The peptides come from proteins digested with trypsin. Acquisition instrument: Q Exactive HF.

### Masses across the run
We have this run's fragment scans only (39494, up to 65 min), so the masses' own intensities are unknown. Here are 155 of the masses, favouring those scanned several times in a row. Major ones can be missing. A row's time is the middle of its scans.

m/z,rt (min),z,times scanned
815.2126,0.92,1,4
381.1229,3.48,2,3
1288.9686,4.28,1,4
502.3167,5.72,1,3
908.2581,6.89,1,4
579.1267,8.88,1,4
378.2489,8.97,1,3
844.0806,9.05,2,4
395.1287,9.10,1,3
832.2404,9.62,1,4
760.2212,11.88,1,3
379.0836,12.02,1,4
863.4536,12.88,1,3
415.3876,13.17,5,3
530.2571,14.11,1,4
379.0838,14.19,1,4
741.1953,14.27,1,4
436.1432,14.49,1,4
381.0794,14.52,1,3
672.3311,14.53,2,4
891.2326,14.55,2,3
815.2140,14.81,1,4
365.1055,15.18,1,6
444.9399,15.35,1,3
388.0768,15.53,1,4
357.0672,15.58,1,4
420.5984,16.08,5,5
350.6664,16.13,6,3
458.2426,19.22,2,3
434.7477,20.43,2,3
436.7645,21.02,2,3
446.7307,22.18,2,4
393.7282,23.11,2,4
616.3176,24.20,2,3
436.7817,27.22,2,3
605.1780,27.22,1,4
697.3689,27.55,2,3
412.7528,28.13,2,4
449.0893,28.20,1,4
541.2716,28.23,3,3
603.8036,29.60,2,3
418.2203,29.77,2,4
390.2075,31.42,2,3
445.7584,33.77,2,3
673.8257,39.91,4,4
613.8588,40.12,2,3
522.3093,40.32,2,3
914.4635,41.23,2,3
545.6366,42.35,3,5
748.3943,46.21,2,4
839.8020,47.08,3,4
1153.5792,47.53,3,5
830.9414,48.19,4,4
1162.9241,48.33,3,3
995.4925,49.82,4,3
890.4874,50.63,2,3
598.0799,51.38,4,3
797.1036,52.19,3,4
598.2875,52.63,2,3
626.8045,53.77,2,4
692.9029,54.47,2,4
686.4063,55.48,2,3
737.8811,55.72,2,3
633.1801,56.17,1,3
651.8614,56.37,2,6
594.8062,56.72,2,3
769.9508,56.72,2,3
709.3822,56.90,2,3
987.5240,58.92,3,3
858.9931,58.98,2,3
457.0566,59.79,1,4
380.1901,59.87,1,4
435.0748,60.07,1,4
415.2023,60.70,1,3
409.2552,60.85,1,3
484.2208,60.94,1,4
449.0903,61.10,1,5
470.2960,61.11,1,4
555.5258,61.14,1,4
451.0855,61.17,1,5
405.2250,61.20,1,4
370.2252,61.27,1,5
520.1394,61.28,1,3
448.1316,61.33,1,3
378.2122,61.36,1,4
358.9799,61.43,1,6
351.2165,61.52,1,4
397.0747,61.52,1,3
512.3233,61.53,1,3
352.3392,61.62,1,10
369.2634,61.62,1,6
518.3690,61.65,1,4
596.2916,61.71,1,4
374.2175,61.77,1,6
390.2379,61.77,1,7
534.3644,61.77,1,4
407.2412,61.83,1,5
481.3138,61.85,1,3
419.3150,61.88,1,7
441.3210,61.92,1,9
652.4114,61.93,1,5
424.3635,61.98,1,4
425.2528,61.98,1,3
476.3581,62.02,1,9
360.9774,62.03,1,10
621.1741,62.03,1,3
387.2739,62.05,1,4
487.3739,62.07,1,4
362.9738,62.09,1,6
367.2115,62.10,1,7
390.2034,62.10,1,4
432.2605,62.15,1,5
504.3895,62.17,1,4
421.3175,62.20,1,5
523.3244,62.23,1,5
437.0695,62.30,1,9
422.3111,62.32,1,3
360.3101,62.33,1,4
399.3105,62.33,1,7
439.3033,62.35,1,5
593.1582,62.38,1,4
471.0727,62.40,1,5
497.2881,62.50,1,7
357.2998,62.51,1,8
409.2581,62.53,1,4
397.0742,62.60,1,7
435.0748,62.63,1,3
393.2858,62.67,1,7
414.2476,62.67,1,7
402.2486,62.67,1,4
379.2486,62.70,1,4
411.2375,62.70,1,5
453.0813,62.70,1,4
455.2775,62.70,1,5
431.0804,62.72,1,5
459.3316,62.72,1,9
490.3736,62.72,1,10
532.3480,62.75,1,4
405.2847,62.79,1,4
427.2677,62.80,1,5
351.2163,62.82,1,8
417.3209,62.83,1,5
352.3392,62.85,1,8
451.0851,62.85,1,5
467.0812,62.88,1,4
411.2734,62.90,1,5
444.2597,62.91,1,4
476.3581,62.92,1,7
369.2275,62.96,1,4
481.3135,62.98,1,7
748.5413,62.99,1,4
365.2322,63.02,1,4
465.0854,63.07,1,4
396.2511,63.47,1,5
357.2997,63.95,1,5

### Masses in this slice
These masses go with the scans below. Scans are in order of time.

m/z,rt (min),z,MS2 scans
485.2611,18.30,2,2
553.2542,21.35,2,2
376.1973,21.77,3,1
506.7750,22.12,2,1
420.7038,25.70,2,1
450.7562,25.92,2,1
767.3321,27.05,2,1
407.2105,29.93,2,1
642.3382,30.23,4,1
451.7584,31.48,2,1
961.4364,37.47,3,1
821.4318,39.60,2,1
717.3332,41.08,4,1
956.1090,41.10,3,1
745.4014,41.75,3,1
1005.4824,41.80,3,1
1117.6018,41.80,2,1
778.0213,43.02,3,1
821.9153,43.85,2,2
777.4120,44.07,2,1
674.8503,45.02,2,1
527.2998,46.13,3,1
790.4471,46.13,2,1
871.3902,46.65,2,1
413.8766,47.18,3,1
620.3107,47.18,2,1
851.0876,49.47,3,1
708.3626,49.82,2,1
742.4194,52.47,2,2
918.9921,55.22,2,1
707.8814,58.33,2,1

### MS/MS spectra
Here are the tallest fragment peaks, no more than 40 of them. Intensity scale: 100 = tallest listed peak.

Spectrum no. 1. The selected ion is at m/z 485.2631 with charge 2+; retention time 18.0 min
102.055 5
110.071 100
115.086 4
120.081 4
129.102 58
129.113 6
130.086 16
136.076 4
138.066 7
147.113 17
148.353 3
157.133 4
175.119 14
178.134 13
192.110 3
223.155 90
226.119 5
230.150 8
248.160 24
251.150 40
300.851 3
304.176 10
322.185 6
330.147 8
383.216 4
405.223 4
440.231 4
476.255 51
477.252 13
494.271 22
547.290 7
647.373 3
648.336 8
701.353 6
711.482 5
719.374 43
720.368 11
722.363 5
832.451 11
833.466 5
Best hit: HIATAPMTK
Chance of being right: 0.99
Could also be: none close
Peak labels: imm(H) (110.071); a2 (223.155); y1-H2O (129.102); y4 (476.255); y7 (719.374); b2 (251.150); y2 (248.160); b5 (494.271); y1 (147.113); y1-NH3 (130.086); y8 (832.451); b3-H2O (304.176); y2-H2O (230.150); int(PMT) (330.147); y6 (648.336); y5 (547.290); b3 (322.185); b7 (722.363); b4-H2O (405.223)

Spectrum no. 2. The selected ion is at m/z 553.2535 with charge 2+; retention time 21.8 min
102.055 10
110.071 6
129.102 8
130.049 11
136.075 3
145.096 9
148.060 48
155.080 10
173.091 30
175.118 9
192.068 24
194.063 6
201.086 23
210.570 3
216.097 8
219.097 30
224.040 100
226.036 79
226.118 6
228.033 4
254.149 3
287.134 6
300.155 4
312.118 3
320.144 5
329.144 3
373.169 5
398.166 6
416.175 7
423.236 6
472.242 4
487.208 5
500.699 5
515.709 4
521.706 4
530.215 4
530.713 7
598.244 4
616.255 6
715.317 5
Best hit: AESQAEVATAE
Chance of being right: 0.99
Could also be: none close
Peak labels: y1 (148.060); a2 (173.091); y2 (219.097); b2 (201.086); y1-H2O (130.049); imm(E) (102.055); b4 (416.175); b4-H2O (398.166); b6 (616.255); int(SQA) (287.134); b5 (487.208); y4-H2O (373.169); y3 (320.144); b7 (715.317); y5-H2O (472.242); int(AEV) (300.155); b6-H2O (598.244); int(QAE) (329.144)

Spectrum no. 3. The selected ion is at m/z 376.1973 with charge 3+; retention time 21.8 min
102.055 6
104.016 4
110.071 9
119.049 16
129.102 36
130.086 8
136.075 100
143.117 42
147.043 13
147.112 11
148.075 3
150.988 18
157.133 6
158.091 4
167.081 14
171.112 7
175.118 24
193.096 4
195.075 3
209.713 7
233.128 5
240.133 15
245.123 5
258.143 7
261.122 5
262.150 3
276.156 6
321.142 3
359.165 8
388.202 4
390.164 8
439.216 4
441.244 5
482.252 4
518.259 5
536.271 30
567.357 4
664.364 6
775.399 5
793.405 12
Best hit: YGIEKPYEK
Chance of being right: 0.99
Could also be: none close
Peak labels: imm(Y) (136.075); int(GI-CO) (143.117); y1-H2O (129.102); y4 (536.271); y6 (793.405); y1 (147.112); int(PYE) (390.164); y1-NH3 (130.086); y2-H2O (258.143); int(GI) (171.112); y5 (664.364); y2 (276.156); imm(E) (102.055); y4-H2O (518.259); int(PY-CO) (233.128); int(PY) (261.122); y6-H2O (775.399); y3 (439.216); y6-H2O 2+ (388.202); a2 (193.096)

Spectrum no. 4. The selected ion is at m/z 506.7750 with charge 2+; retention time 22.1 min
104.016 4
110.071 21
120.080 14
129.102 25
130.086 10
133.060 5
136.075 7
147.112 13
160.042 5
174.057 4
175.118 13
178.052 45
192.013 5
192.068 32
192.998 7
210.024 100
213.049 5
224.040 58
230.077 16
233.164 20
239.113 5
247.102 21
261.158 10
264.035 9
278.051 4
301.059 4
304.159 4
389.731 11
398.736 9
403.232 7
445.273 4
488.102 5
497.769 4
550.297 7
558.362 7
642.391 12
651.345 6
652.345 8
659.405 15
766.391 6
Best hit: DTHTLGAGLK
Chance of being right: 0.99
Could also be: none close
Peak labels: y1-H2O (129.102); imm(H) (110.071); y7 (659.405); y1 (147.112); y7-NH3 (642.391); y8-H2O 2+ (389.731); y1-NH3 (130.086); y8 2+ (398.736); y6 (558.362); y5 (445.273); parent-H2O 2+ (497.769)

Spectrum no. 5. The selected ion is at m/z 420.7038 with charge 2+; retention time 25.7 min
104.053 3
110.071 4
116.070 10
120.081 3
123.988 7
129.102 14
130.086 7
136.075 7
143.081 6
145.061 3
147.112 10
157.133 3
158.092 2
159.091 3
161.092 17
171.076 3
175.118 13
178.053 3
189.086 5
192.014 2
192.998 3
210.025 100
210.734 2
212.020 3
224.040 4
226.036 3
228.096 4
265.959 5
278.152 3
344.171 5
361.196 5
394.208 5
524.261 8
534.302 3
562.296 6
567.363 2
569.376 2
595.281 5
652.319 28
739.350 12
Best hit: TSGAYWR
Chance of being right: 0.99
Could also be: none close
Peak labels: y5 (652.319); a2 (161.092); y1 (175.118); y6 (739.350); y3 (524.261); imm(Y) (136.075); y2-NH3 (344.171); y2 (361.196); b2 (189.086); b3-H2O (228.096); imm(W) (159.091); b2-H2O (171.076); y1-NH3 (158.092)

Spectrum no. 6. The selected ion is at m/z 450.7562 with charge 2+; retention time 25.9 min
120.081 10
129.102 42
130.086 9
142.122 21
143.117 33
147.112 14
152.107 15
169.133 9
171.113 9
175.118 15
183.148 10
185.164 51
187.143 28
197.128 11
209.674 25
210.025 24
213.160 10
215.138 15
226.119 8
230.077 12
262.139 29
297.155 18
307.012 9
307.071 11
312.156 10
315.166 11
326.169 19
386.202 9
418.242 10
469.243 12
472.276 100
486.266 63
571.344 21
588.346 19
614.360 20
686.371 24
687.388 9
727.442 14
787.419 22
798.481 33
Best hit: LTDVPIDK
Chance of being right: 0.99
Could also be: none close
Peak labels: y4 (472.276); y1-H2O (129.102); y2 (262.139); a2 (187.143); y6 (686.371); y7 (787.419); y5 (571.344); int(PID) (326.169); b2 (215.138); y1 (147.112); b2-H2O (197.128); b3-H2O (312.156); y1-NH3 (130.086)
Probable second peptide in the scan: IVGDGIAIKPAGNK/3 at m/z 451.60, with b2 (213.160); y5 (486.266); y6 (614.360); y7 (727.442); y8 (798.481)

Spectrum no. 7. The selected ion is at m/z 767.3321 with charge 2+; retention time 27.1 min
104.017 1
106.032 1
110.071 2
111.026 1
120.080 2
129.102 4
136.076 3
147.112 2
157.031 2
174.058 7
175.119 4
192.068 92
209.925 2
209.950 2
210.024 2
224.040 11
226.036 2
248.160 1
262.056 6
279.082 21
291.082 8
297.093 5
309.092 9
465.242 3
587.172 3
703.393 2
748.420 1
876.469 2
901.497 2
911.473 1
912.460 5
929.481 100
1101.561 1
Best hit: none found

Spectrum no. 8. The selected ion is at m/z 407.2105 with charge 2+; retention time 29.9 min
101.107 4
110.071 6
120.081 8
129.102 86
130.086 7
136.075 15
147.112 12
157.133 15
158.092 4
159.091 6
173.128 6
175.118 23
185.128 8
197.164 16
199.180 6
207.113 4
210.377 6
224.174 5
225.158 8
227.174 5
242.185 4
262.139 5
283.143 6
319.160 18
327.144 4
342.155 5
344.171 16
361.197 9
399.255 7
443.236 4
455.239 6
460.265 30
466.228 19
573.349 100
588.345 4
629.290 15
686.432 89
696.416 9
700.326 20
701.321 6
Best hit: IAYFGDK
Chance of being right: 0.99
Could also be: none close
Peak labels: y1-H2O (129.102); y6 (700.326); y4 (466.228); y3 (319.160); y5 (629.290); a2 (157.133); imm(Y) (136.075); y1 (147.112); b2 (185.128); imm(F) (120.081); y1-NH3 (130.086); y6-NH3 2+ (342.155); y2 (262.139); imm(K) (101.107)

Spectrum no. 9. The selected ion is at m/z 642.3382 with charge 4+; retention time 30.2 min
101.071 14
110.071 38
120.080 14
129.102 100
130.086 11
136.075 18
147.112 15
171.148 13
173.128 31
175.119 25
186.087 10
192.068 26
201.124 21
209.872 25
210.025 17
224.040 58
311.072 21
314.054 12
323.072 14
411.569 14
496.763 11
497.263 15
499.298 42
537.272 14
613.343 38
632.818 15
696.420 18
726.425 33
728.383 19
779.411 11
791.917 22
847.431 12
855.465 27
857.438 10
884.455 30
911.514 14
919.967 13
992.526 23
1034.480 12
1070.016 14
Best hit: KTVVADNAGQGYKEIHEINPNLR
Chance of being right: 0.90
Could also be: none close
Peak labels: y4 (499.298); imm(H) (110.071); y5 (613.343); y6 (726.425); int(TV-CO) (173.128); y15 2+ (884.455); y7 (855.465); y1 (175.119); y8 (992.526); y13 2+ (791.917); int(TV) (201.124); b7 (728.383); imm(Y) (136.075); y19 2+ (1070.016); imm(Q) (101.071); y16 2+ (919.967); b16-H2O 2+ (847.431); y8 2+ (496.763); b15-NH3 2+ (779.411); int(NA) (186.087)

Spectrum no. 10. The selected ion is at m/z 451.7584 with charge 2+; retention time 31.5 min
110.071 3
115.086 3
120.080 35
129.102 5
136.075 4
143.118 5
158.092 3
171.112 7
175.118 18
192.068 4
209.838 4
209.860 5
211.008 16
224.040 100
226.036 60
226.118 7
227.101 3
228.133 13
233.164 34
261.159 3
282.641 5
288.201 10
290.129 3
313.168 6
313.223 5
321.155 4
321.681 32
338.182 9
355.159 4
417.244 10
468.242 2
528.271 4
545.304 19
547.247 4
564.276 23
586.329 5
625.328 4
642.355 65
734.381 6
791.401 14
Best hit: FIPQELR
Chance of being right: 0.90
Could also be: none close
Peak labels: y5 (642.355); imm(F) (120.080); a2 (233.164); y5 2+ (321.681); y4 (545.304); y1 (175.118); y2 (288.201); y3 (417.244); int(PQ) (226.118); y5-NH3 2+ (313.168); y5-NH3 (625.328); int(PQE) (355.159); y4-NH3 (528.271); b2 (261.159); y1-NH3 (158.092); int(IPQE) (468.242)

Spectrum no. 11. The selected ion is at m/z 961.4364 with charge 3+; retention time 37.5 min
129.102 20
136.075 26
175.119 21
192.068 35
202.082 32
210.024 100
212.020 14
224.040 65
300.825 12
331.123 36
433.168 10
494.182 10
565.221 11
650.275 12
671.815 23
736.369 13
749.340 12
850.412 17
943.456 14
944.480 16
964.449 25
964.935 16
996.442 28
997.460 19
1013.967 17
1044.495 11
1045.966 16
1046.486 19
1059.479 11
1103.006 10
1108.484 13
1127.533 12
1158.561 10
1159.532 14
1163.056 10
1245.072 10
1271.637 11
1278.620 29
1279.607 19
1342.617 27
Best hit: SNEYANLVGGDKYEPHEENPM(ox)LGFR
Chance of being right: 0.90
Could also be: none close
Peak labels: b3 (331.123); b2 (202.082); y11-CH4SO (1278.620); y17 2+ (996.442); y11 (1342.617); imm(Y) (136.075); y17-CH4SO 2+ (964.449); y11 2+ (671.815); y1 (175.119); y7 (850.412); y18 2+ (1045.966); y20 2+ (1159.532); y6 (736.369); y9 (1108.484); y20-CH4SO 2+ (1127.533); b5 (565.221); b4 (494.182)

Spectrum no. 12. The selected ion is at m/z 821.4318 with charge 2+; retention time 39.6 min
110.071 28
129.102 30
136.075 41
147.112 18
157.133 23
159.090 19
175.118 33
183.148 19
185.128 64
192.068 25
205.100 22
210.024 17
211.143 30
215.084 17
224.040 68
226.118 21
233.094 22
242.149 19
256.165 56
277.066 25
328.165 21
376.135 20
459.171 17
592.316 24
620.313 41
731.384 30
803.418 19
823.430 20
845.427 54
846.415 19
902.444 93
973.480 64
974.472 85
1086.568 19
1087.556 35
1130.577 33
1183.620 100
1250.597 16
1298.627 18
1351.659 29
Best hit: GAQAAIGDLSDVQQIR
Chance of being right: 0.35
Could also be: none close
Peak labels: y10 (1130.577); y1 (175.118); b4 (328.165)

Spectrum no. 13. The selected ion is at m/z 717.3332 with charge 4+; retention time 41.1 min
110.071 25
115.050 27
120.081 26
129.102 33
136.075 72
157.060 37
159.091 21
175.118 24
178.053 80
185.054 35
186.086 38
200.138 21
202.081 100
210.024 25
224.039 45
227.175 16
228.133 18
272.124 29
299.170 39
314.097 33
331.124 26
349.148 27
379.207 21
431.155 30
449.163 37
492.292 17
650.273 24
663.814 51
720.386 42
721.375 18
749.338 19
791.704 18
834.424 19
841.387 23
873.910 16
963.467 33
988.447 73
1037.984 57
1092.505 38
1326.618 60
Relative to scan 11, this peptide measures about 15.98 Da lighter. Recurring here: that scan's b2, b3 and y1. Shifted by that mass, divided by the ion's charge: scan 11's y6 to 720.386, y7 to 834.424, y9 to 1092.505, y11 to 1326.618, y11 2+ to 663.814.
Best hit: SNEYANLVGGDKYEPHEENPMLGFR
Chance of being right: 0.99
Could also be: none close
Peak labels: b2 (202.081); y17 2+ (988.447); imm(Y) (136.075); y11 (1326.618); y18 2+ (1037.984); y11 2+ (663.814); y6 (720.386); int(ANL) (299.170); int(AN) (186.086); y9 (1092.505); b2-NH3 (185.054); b3-NH3 (314.097); y8 (963.467); int(YAN) (349.148); int(GG) (115.050); b3 (331.124); imm(F) (120.081); imm(H) (110.071); y1 (175.118); y3 (379.207); int(NL-CO) (200.138); y7 (834.424); y21 3+ (791.704); int(NL) (228.133); y4 (492.292); y14 2+ (873.910)

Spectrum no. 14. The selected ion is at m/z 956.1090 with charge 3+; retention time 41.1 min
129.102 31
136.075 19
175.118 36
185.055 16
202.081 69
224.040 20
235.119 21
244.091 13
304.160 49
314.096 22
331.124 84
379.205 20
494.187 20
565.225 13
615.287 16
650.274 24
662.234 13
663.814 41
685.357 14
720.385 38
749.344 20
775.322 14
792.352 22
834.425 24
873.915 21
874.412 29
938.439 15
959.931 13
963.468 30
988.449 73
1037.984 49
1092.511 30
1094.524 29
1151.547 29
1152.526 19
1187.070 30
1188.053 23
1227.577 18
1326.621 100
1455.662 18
The same neutral mass as scan 13, in a different charge state and at about the same time. Recurring here: that scan's y7, y8, y9, y11, y11 2+, y14 2+, y17 2+ and y18 2+.
Best hit: SNEYANLVGGDKYEPHEENPMLGFR
Chance of being right: 0.99
Could also be: none close
Peak labels: y11 (1326.621); b3 (331.124); y17 2+ (988.449); b2 (202.081); y18 2+ (1037.984); y11 2+ (663.814); y6 (720.385); y1 (175.118); y8 (963.468); y21 2+ (1187.070); y9 (1092.511); y19 2+ (1094.524); y14 2+ isotope (874.412); y20 2+ (1151.547); y7 (834.425); b3-NH3 (314.096); b7 (792.352); int(PH) (235.119); y14 2+ (873.915); y3 (379.205); b4 (494.187); imm(Y) (136.075); y12 (1455.662); y10 2+ (615.287); b2-NH3 (185.055); b7-NH3 (775.322); b5 (565.225); b6-NH3 (662.234); y16 2+ (959.931); int(NE) (244.091)

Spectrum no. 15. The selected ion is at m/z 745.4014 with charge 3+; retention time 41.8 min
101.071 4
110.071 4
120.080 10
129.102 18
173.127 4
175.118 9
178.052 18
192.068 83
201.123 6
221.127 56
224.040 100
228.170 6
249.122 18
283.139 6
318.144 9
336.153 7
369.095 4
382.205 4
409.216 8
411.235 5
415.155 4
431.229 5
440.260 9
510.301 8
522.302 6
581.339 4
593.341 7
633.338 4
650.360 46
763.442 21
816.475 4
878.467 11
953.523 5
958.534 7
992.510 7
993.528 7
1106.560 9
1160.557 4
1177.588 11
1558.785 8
Best hit: TFSIVKPNAVANNDIGAIYAR
Chance of being right: 0.99
Could also be: none close
Peak labels: a2 (221.127); y6 (650.360); y7 (763.442); b2 (249.122); y8 (878.467); y11 (1177.588); imm(F) (120.080); b3-H2O (318.144); y1 (175.118); y10 (1106.560); y3 (409.216); y15 (1558.785); y9 (992.510); y19 2+ (993.528); b3 (336.153); b9 (958.534); y5 (593.341); y4 (522.302); int(VK) (228.170); int(SI) (201.123); int(PNA) (283.139); b4-H2O (431.229); int(KPNA) (411.235); y6-NH3 (633.338); int(PNAV) (382.205); int(SI-CO) (173.127); int(ANND) (415.155); y11-NH3 (1160.557)

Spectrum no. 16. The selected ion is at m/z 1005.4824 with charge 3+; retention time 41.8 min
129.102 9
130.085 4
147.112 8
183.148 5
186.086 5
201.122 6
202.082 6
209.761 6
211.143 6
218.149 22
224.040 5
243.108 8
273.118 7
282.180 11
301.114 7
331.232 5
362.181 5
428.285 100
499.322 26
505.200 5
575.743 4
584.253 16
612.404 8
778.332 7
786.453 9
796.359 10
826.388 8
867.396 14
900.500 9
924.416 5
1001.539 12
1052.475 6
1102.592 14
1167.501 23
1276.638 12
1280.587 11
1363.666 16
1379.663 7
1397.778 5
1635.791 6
Best hit: GANFDKYAGQDIVSNASC[+71.0371]TTNC[+71.0371]LAPLAK
Chance of being right: 0.90
Could also be: none close
Peak labels: y4 (428.285); y5 (499.322); b11 (1167.501); y2 (218.149); b11 2+ (584.253); y12 (1363.666); y10 (1102.592); b8 (867.396); y9 (1001.539); y11 (1276.638); b12 (1280.587); int(LAP) (282.180); b7 (796.359); y7 (786.453); y1-H2O (129.102); y8 (900.500); b16 2+ (826.388); b3 (243.108); y1 (147.112); y6 (612.404); int(GQD) (301.114); b13 (1379.663); int(SNA) (273.118); b10 (1052.475); int(PL) (211.143); int(SN) (202.082); y15 (1635.791); y2-NH3 (201.122); int(AN) (186.086); b5 (505.200); b9 (924.416); y3 (331.232); int(PL-CO) (183.148); b11-NH3 2+ (575.743); y1-NH3 (130.085)

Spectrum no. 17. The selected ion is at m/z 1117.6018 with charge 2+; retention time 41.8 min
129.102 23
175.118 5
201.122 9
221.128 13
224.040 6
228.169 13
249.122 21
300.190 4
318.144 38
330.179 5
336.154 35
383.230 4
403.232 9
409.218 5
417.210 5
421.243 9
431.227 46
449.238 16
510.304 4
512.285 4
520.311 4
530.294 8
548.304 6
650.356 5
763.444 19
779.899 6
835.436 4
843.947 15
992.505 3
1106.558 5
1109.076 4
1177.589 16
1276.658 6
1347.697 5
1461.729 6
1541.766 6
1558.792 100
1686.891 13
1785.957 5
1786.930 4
Same neutral mass as scan 15, in a different charge state and at about the same time. Shared peaks include that scan's y1, y3, y6, y7, y9, y10, y11 and y15.
Best hit: TFSIVKPNAVANNDIGAIYAR
Chance of being right: 0.99
Could also be: none close
Peak labels: y15 (1558.792); b4-H2O (431.227); b3-H2O (318.144); b3 (336.154); b2 (249.122); y7 (763.444); y11 (1177.589); b4 (449.238); y16 2+ (843.947); int(VK) (228.169); a2 (221.128); y16 (1686.891); a4 (421.243); int(SI) (201.122); b5-H2O (530.294); b5 (548.304); y12 (1276.658); y15-NH3 (1541.766); y15 2+ (779.899); y14 (1461.729); y6 (650.356); y10 (1106.558); y1 (175.118); y3 (409.218); y17 (1785.957); y13 (1347.697); a5 (520.311); y16-NH3 2+ (835.436); parent-NH3 2+ (1109.076); int(SIV) (300.190); y9 (992.505)

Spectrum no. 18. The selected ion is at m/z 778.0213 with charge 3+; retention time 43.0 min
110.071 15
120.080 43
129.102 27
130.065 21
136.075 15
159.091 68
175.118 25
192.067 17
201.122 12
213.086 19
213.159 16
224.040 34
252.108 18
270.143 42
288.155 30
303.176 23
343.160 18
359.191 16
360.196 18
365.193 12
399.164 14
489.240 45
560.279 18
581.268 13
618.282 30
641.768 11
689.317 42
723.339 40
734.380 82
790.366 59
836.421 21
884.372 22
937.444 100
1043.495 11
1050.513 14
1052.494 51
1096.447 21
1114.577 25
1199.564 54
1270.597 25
Best hit: GGHLSESESPDWLFTAEGEQR
Chance of being right: 0.99
Could also be: none close
Peak labels: imm(W) (159.091); y7 (790.366); y4 (489.240); imm(F) (120.080); y6 (689.317); y5 (618.282); y1 (175.118); y2 (303.176); b9 (884.372); b11 (1096.447); int(PD) (213.086); b3 (252.108); imm(H) (110.071); y9 (1050.513); int(PDW) (399.164); b6 (581.268); b4 (365.193); int(LS) (201.122); b12 2+ (641.768)

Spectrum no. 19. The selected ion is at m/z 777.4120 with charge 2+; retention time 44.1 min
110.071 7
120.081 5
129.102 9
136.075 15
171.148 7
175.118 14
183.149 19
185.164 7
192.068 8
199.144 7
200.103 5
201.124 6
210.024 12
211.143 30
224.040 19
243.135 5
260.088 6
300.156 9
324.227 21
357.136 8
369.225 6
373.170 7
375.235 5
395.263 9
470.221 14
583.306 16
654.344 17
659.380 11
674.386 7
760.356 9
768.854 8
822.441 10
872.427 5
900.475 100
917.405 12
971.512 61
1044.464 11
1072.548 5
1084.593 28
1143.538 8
Best hit: SGDPLLAPEAVESIR
Chance of being right: 0.99
Could also be: none close
Peak labels: y8 (900.475); y9 (971.512); int(PL) (211.143); y10 (1084.593); int(PLL) (324.227); int(PL-CO) (183.149); b7 (654.344); b6 (583.306); y1 (175.118); b5 (470.221); int(EAV) (300.156); int(PLLA) (395.263); b4 (357.136); y6 (674.386); b3 (260.088); int(SI) (201.124); y3 (375.235)

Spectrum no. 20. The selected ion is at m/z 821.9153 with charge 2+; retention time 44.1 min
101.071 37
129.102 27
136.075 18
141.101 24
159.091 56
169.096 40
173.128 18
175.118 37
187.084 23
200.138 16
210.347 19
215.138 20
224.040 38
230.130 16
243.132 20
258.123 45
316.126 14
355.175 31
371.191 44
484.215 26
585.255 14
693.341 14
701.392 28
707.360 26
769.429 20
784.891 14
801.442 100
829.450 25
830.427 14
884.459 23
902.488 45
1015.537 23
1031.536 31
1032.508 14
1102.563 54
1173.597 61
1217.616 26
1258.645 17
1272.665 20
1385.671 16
Best hit: AWPAWETPGGQLTTK
Chance of being right: 0.90
Could also be: none close
Peak labels: y8 (801.442); imm(W) (159.091); b2 (258.123); y9 (902.488); imm(Q) (101.071); b3 (355.175); y10 (1031.536); y1-H2O (129.102); y11 (1217.616); int(PAWE) (484.215); a2 (230.130)

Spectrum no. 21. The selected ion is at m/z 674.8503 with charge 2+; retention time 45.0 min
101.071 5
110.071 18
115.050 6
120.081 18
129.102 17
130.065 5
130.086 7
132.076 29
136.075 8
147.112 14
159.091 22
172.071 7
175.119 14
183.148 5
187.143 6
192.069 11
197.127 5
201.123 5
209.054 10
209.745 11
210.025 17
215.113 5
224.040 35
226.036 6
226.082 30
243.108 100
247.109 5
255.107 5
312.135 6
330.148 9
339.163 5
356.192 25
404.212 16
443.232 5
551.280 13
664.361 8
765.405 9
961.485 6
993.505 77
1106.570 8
Best hit: NQIPMTLFGAEK
Chance of being right: 0.99
Could also be: none close
Peak labels: b2 (243.108); y9 (993.505); b2-NH3 (226.082); b3 (356.192); imm(F) (120.081); y1-H2O (129.102); y4 (404.212); y1 (147.112); y5 (551.280); int(PMT) (330.148); y7 (765.405); y6 (664.361); y1-NH3 (130.086); int(PMT-H2O) (312.135); int(IPMT) (443.232); b3-NH3 (339.163); a2 (215.113); imm(Q) (101.071)

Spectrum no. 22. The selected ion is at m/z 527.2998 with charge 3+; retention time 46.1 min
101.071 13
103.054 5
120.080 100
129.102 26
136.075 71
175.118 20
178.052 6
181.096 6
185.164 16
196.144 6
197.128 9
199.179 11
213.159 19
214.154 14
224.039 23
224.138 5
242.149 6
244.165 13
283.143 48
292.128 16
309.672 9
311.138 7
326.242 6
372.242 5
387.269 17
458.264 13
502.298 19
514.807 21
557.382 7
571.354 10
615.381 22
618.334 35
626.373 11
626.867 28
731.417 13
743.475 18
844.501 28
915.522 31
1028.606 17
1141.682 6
Best hit: FYQLLGDKLDIVR
Chance of being right: 0.99
Could also be: none close
Peak labels: imm(F) (120.080); imm(Y) (136.075); a2 (283.143); y8 (915.522); y11-NH3 2+ (626.867); y5 (615.381); y9 2+ (514.807); y1 (175.118); y4 (502.298); int(IV) (213.159); y6 (743.475); y3 (387.269); y9 (1028.606); int(IV-CO) (185.164); int(YQ) (292.128); int(QL-CO) (214.154); imm(Q) (101.071); y8 2+ (458.264); y11-H2O 2+ (626.373); y10 2+ (571.354); b2 (311.138); y10 (1141.682); int(QL) (242.149); y6 2+ (372.242)

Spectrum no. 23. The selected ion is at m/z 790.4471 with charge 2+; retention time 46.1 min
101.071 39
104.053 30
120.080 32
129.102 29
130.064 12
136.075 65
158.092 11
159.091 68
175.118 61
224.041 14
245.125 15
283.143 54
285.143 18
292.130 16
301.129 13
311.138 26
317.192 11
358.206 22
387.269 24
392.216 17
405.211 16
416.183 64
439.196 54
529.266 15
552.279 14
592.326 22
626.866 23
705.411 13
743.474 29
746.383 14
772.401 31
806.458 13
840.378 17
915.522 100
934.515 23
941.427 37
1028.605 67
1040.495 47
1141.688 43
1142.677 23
Same neutral mass as scan 22, in a different charge state and at about the same time. Shared peaks include that scan's b2, y1, y3, y6, y8, y9 and y10.
Best hit: FYQLLGDKLDIVR
Chance of being right: 0.99
Could also be: none close
Peak labels: y8 (915.522); y9 (1028.605); imm(Y) (136.075); y1 (175.118); b3 (439.196); a2 (283.143); y10 (1141.688); imm(Q) (101.071); imm(F) (120.080); y6 (743.474); b2 (311.138); y3 (387.269); y11-NH3 2+ (626.866); int(YQL) (405.211); int(YQ) (292.130); b4 (552.279); y1-NH3 (158.092)

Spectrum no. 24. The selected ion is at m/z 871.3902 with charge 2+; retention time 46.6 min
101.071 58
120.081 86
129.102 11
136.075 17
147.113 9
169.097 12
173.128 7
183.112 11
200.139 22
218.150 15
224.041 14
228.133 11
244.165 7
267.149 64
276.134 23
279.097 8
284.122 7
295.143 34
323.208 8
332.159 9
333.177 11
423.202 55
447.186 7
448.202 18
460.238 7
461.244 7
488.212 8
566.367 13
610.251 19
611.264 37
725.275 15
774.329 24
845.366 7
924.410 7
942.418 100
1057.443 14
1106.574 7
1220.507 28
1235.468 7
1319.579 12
Best hit: FFQVYDPAYYDDAK
Chance of being right: 0.99
Could also be: none close
Peak labels: y8 (942.418); imm(F) (120.081); a2 (267.149); imm(Q) (101.071); b3 (423.202); y5 (611.264); b2 (295.143); y10 (1220.507); y6 (774.329); int(FQ) (276.134); y2-H2O (200.139); int(PAYYD) (610.251); y4 (448.202); imm(Y) (136.075); int(PAYYDD) (725.275); y2 (218.150); y9 (1057.443); int(PA) (169.097); y11 (1319.579); y1-H2O (129.102); int(QV) (228.133); y3 (333.177); int(PAY) (332.159); y1 (147.113); int(YD) (279.097); int(DPA) (284.122); int(YDPA) (447.186); y7 (845.366); y8-H2O (924.410)

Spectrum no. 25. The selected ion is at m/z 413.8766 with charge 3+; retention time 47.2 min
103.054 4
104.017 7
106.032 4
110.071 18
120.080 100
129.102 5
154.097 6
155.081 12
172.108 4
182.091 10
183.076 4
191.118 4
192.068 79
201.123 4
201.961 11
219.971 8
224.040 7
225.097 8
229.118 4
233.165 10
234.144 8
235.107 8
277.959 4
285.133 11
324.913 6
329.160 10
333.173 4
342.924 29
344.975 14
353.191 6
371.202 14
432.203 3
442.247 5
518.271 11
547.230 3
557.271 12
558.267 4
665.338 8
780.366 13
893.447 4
Best hit: QAFLDFFHSK
Chance of being right: 0.99
Could also be: none close
Peak labels: imm(F) (120.080); imm(H) (110.071); y3 (371.202); y6 (780.366); b5-H2O (557.271); y4 (518.271); int(FH) (285.133); b2-H2O (182.091); b3-H2O (329.160); y5 (665.338); int(HS) (225.097); y2 (234.144); y3-H2O (353.191); b4-H2O (442.247); y1-H2O (129.102); y7 (893.447); y5 2+ (333.173); a2 (172.108); int(LD-CO) (201.123); int(LD) (229.118); b2-NH3 (183.076); int(FFH) (432.203); int(DFFH) (547.230)

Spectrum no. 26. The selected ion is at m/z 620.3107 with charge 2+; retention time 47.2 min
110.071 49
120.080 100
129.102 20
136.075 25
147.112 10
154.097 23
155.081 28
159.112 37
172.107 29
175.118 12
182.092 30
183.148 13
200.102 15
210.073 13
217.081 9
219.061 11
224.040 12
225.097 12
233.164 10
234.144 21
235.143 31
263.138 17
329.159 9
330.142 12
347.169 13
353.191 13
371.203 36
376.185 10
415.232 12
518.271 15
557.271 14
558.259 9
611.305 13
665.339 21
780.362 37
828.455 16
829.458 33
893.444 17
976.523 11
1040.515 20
Same neutral mass as scan 25, in a different charge state and at about the same time. The peaks in common include scan 25's y2, y3, y4, y5, y6 and y7.
Best hit: QAFLDFFHSK
Chance of being right: 0.99
Could also be: none close
Peak labels: imm(F) (120.080); imm(H) (110.071); y6 (780.362); y3 (371.203); b2-H2O (182.092); a2 (172.107); y5 (665.339); y2 (234.144); y8 (1040.515); y1-H2O (129.102); y7 (893.444); b2 (200.102); y4 (518.271); b5-H2O (557.271); y3-H2O (353.191); parent-H2O 2+ (611.305); b3 (347.169); b3-NH3 (330.142); int(HS) (225.097); int(FLD) (376.185); y1 (147.112); b5-NH3 (558.259); b3-H2O (329.159)

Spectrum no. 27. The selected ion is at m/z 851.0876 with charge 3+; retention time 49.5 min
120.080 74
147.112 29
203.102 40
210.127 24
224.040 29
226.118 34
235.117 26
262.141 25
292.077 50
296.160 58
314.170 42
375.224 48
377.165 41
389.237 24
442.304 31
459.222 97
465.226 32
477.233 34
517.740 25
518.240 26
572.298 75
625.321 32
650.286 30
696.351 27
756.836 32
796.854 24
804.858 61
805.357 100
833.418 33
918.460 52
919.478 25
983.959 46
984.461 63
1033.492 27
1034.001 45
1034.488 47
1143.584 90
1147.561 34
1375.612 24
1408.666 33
Best hit: SPVNDHPLC[+71.0371]LFNPQEDATILEK
Chance of being right: 0.90
Could also be: none close
Peak labels: y10 (1143.584); y10 2+ (572.298); imm(F) (120.080); y8 (918.460); b9 (1034.488); b10 (1147.561); b12 (1408.666); b6 (650.286); y1 (147.112); b9 2+ isotope (518.240); b9 2+ (517.740); y3 (389.237)

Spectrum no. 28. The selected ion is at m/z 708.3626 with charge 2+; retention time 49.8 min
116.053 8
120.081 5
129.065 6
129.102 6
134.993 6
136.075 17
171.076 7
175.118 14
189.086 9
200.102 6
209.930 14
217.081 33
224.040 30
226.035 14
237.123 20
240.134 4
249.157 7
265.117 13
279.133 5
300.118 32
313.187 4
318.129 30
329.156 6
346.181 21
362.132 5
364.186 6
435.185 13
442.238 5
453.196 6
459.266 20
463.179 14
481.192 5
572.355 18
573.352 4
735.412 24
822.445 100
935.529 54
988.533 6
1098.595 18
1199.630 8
Best hit: TDTYISYLIGNR
Chance of being right: 0.99
Could also be: none close
Peak labels: y7 (822.445); y8 (935.529); b2 (217.081); b3-H2O (300.118); b3 (318.129); y6 (735.412); y3 (346.181); int(TY-CO) (237.123); y4 (459.266); y9 (1098.595); y5 (572.355); imm(Y) (136.075); b4-H2O (463.179); y1 (175.118); int(TY) (265.117); a2 (189.086); y10 (1199.630); int(YIS) (364.186); a4 (453.196); y3-NH3 (329.156); b4 (481.192); y4-NH3 (442.238)

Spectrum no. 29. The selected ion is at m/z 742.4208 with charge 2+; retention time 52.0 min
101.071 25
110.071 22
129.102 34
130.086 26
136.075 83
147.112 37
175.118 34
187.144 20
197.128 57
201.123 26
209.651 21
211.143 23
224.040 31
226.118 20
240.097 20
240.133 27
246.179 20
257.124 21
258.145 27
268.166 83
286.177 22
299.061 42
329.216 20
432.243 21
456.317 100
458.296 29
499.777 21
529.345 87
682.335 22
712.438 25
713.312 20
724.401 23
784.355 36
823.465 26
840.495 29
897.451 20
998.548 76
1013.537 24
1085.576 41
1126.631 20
Best hit: LTALSPQDLIDLGK
Chance of being right: 0.85
Could also be: none close
Peak labels: b3-H2O (268.166); y9 (998.548); b2-H2O (197.128); y10 (1085.576); y1 (147.112); y1-H2O (129.102); y1-NH3 (130.086); imm(Q) (101.071); b3 (286.177); int(PQDLID) (682.335); y4 (432.243); y9 2+ (499.777); a2 (187.144)

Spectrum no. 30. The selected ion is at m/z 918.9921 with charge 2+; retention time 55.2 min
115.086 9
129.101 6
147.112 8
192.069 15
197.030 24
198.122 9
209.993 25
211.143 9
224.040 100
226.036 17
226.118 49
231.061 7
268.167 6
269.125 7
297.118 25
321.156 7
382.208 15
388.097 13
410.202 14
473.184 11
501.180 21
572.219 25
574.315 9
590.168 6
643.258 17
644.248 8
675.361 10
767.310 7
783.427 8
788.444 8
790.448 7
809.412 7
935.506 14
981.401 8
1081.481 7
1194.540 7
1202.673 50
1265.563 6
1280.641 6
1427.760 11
Best hit: (pyro)-QAGGLPQPAVFITAEQVK
Chance of being right: 0.90
Could also be: none close
Peak labels: y11 (1202.673); b4 (297.118); a5 (382.208); y8 (935.506); b5 (410.202); y13 (1427.760); y6 (675.361); y5 (574.315); y1 (147.112); y7 (788.444); y15-H2O 2+ (790.448); a4 (269.125); y1-H2O (129.101)

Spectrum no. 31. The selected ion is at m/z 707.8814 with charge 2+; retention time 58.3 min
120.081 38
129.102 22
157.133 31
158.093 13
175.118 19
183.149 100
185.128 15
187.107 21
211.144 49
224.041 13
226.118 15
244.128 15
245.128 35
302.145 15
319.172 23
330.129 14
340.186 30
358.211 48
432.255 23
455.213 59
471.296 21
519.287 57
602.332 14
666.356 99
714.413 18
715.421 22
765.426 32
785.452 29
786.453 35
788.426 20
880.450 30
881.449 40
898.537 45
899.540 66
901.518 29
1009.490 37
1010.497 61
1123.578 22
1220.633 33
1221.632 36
Best hit: DVDALLNVLSEAR
Chance of being right: 0.90
Could also be: none close
Peak labels: y8 (901.518); a2 (187.107); y7 (788.426); y1 (175.118); b3 (330.129); y1-NH3 (158.093)

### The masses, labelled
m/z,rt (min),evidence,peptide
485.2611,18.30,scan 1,HIATAPMTK
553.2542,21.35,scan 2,AESQAEVATAE
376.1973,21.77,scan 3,YGIEKPYEK
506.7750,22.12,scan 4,DTHTLGAGLK
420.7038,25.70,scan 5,TSGAYWR
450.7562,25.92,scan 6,LTDVPIDK
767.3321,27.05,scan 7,unassigned
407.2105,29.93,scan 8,IAYFGDK
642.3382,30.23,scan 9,KTVVADNAGQGYKEIHEINPNLR
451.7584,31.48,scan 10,FIPQELR
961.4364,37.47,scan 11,SNEYANLVGGDKYEPHEENPM(ox)LGFR
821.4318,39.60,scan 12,GAQAAIGDLSDVQQIR (only a guess)
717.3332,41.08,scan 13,SNEYANLVGGDKYEPHEENPMLGFR
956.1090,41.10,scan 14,SNEYANLVGGDKYEPHEENPMLGFR
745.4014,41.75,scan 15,TFSIVKPNAVANNDIGAIYAR
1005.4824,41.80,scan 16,GANFDKYAGQDIVSNASC[+71.0371]TTNC[+71.0371]LAPLAK
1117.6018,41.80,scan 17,TFSIVKPNAVANNDIGAIYAR
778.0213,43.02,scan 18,GGHLSESESPDWLFTAEGEQR
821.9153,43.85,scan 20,AWPAWETPGGQLTTK
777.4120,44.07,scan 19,SGDPLLAPEAVESIR
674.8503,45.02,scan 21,NQIPMTLFGAEK
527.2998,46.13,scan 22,FYQLLGDKLDIVR
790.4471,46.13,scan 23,FYQLLGDKLDIVR
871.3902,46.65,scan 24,FFQVYDPAYYDDAK
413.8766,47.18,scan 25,QAFLDFFHSK
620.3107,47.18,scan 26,QAFLDFFHSK
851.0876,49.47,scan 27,SPVNDHPLC[+71.0371]LFNPQEDATILEK
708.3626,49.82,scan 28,TDTYISYLIGNR
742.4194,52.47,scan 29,LTALSPQDLIDLGK
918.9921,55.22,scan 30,(pyro)-QAGGLPQPAVFITAEQVK
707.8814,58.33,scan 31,DVDALLNVLSEAR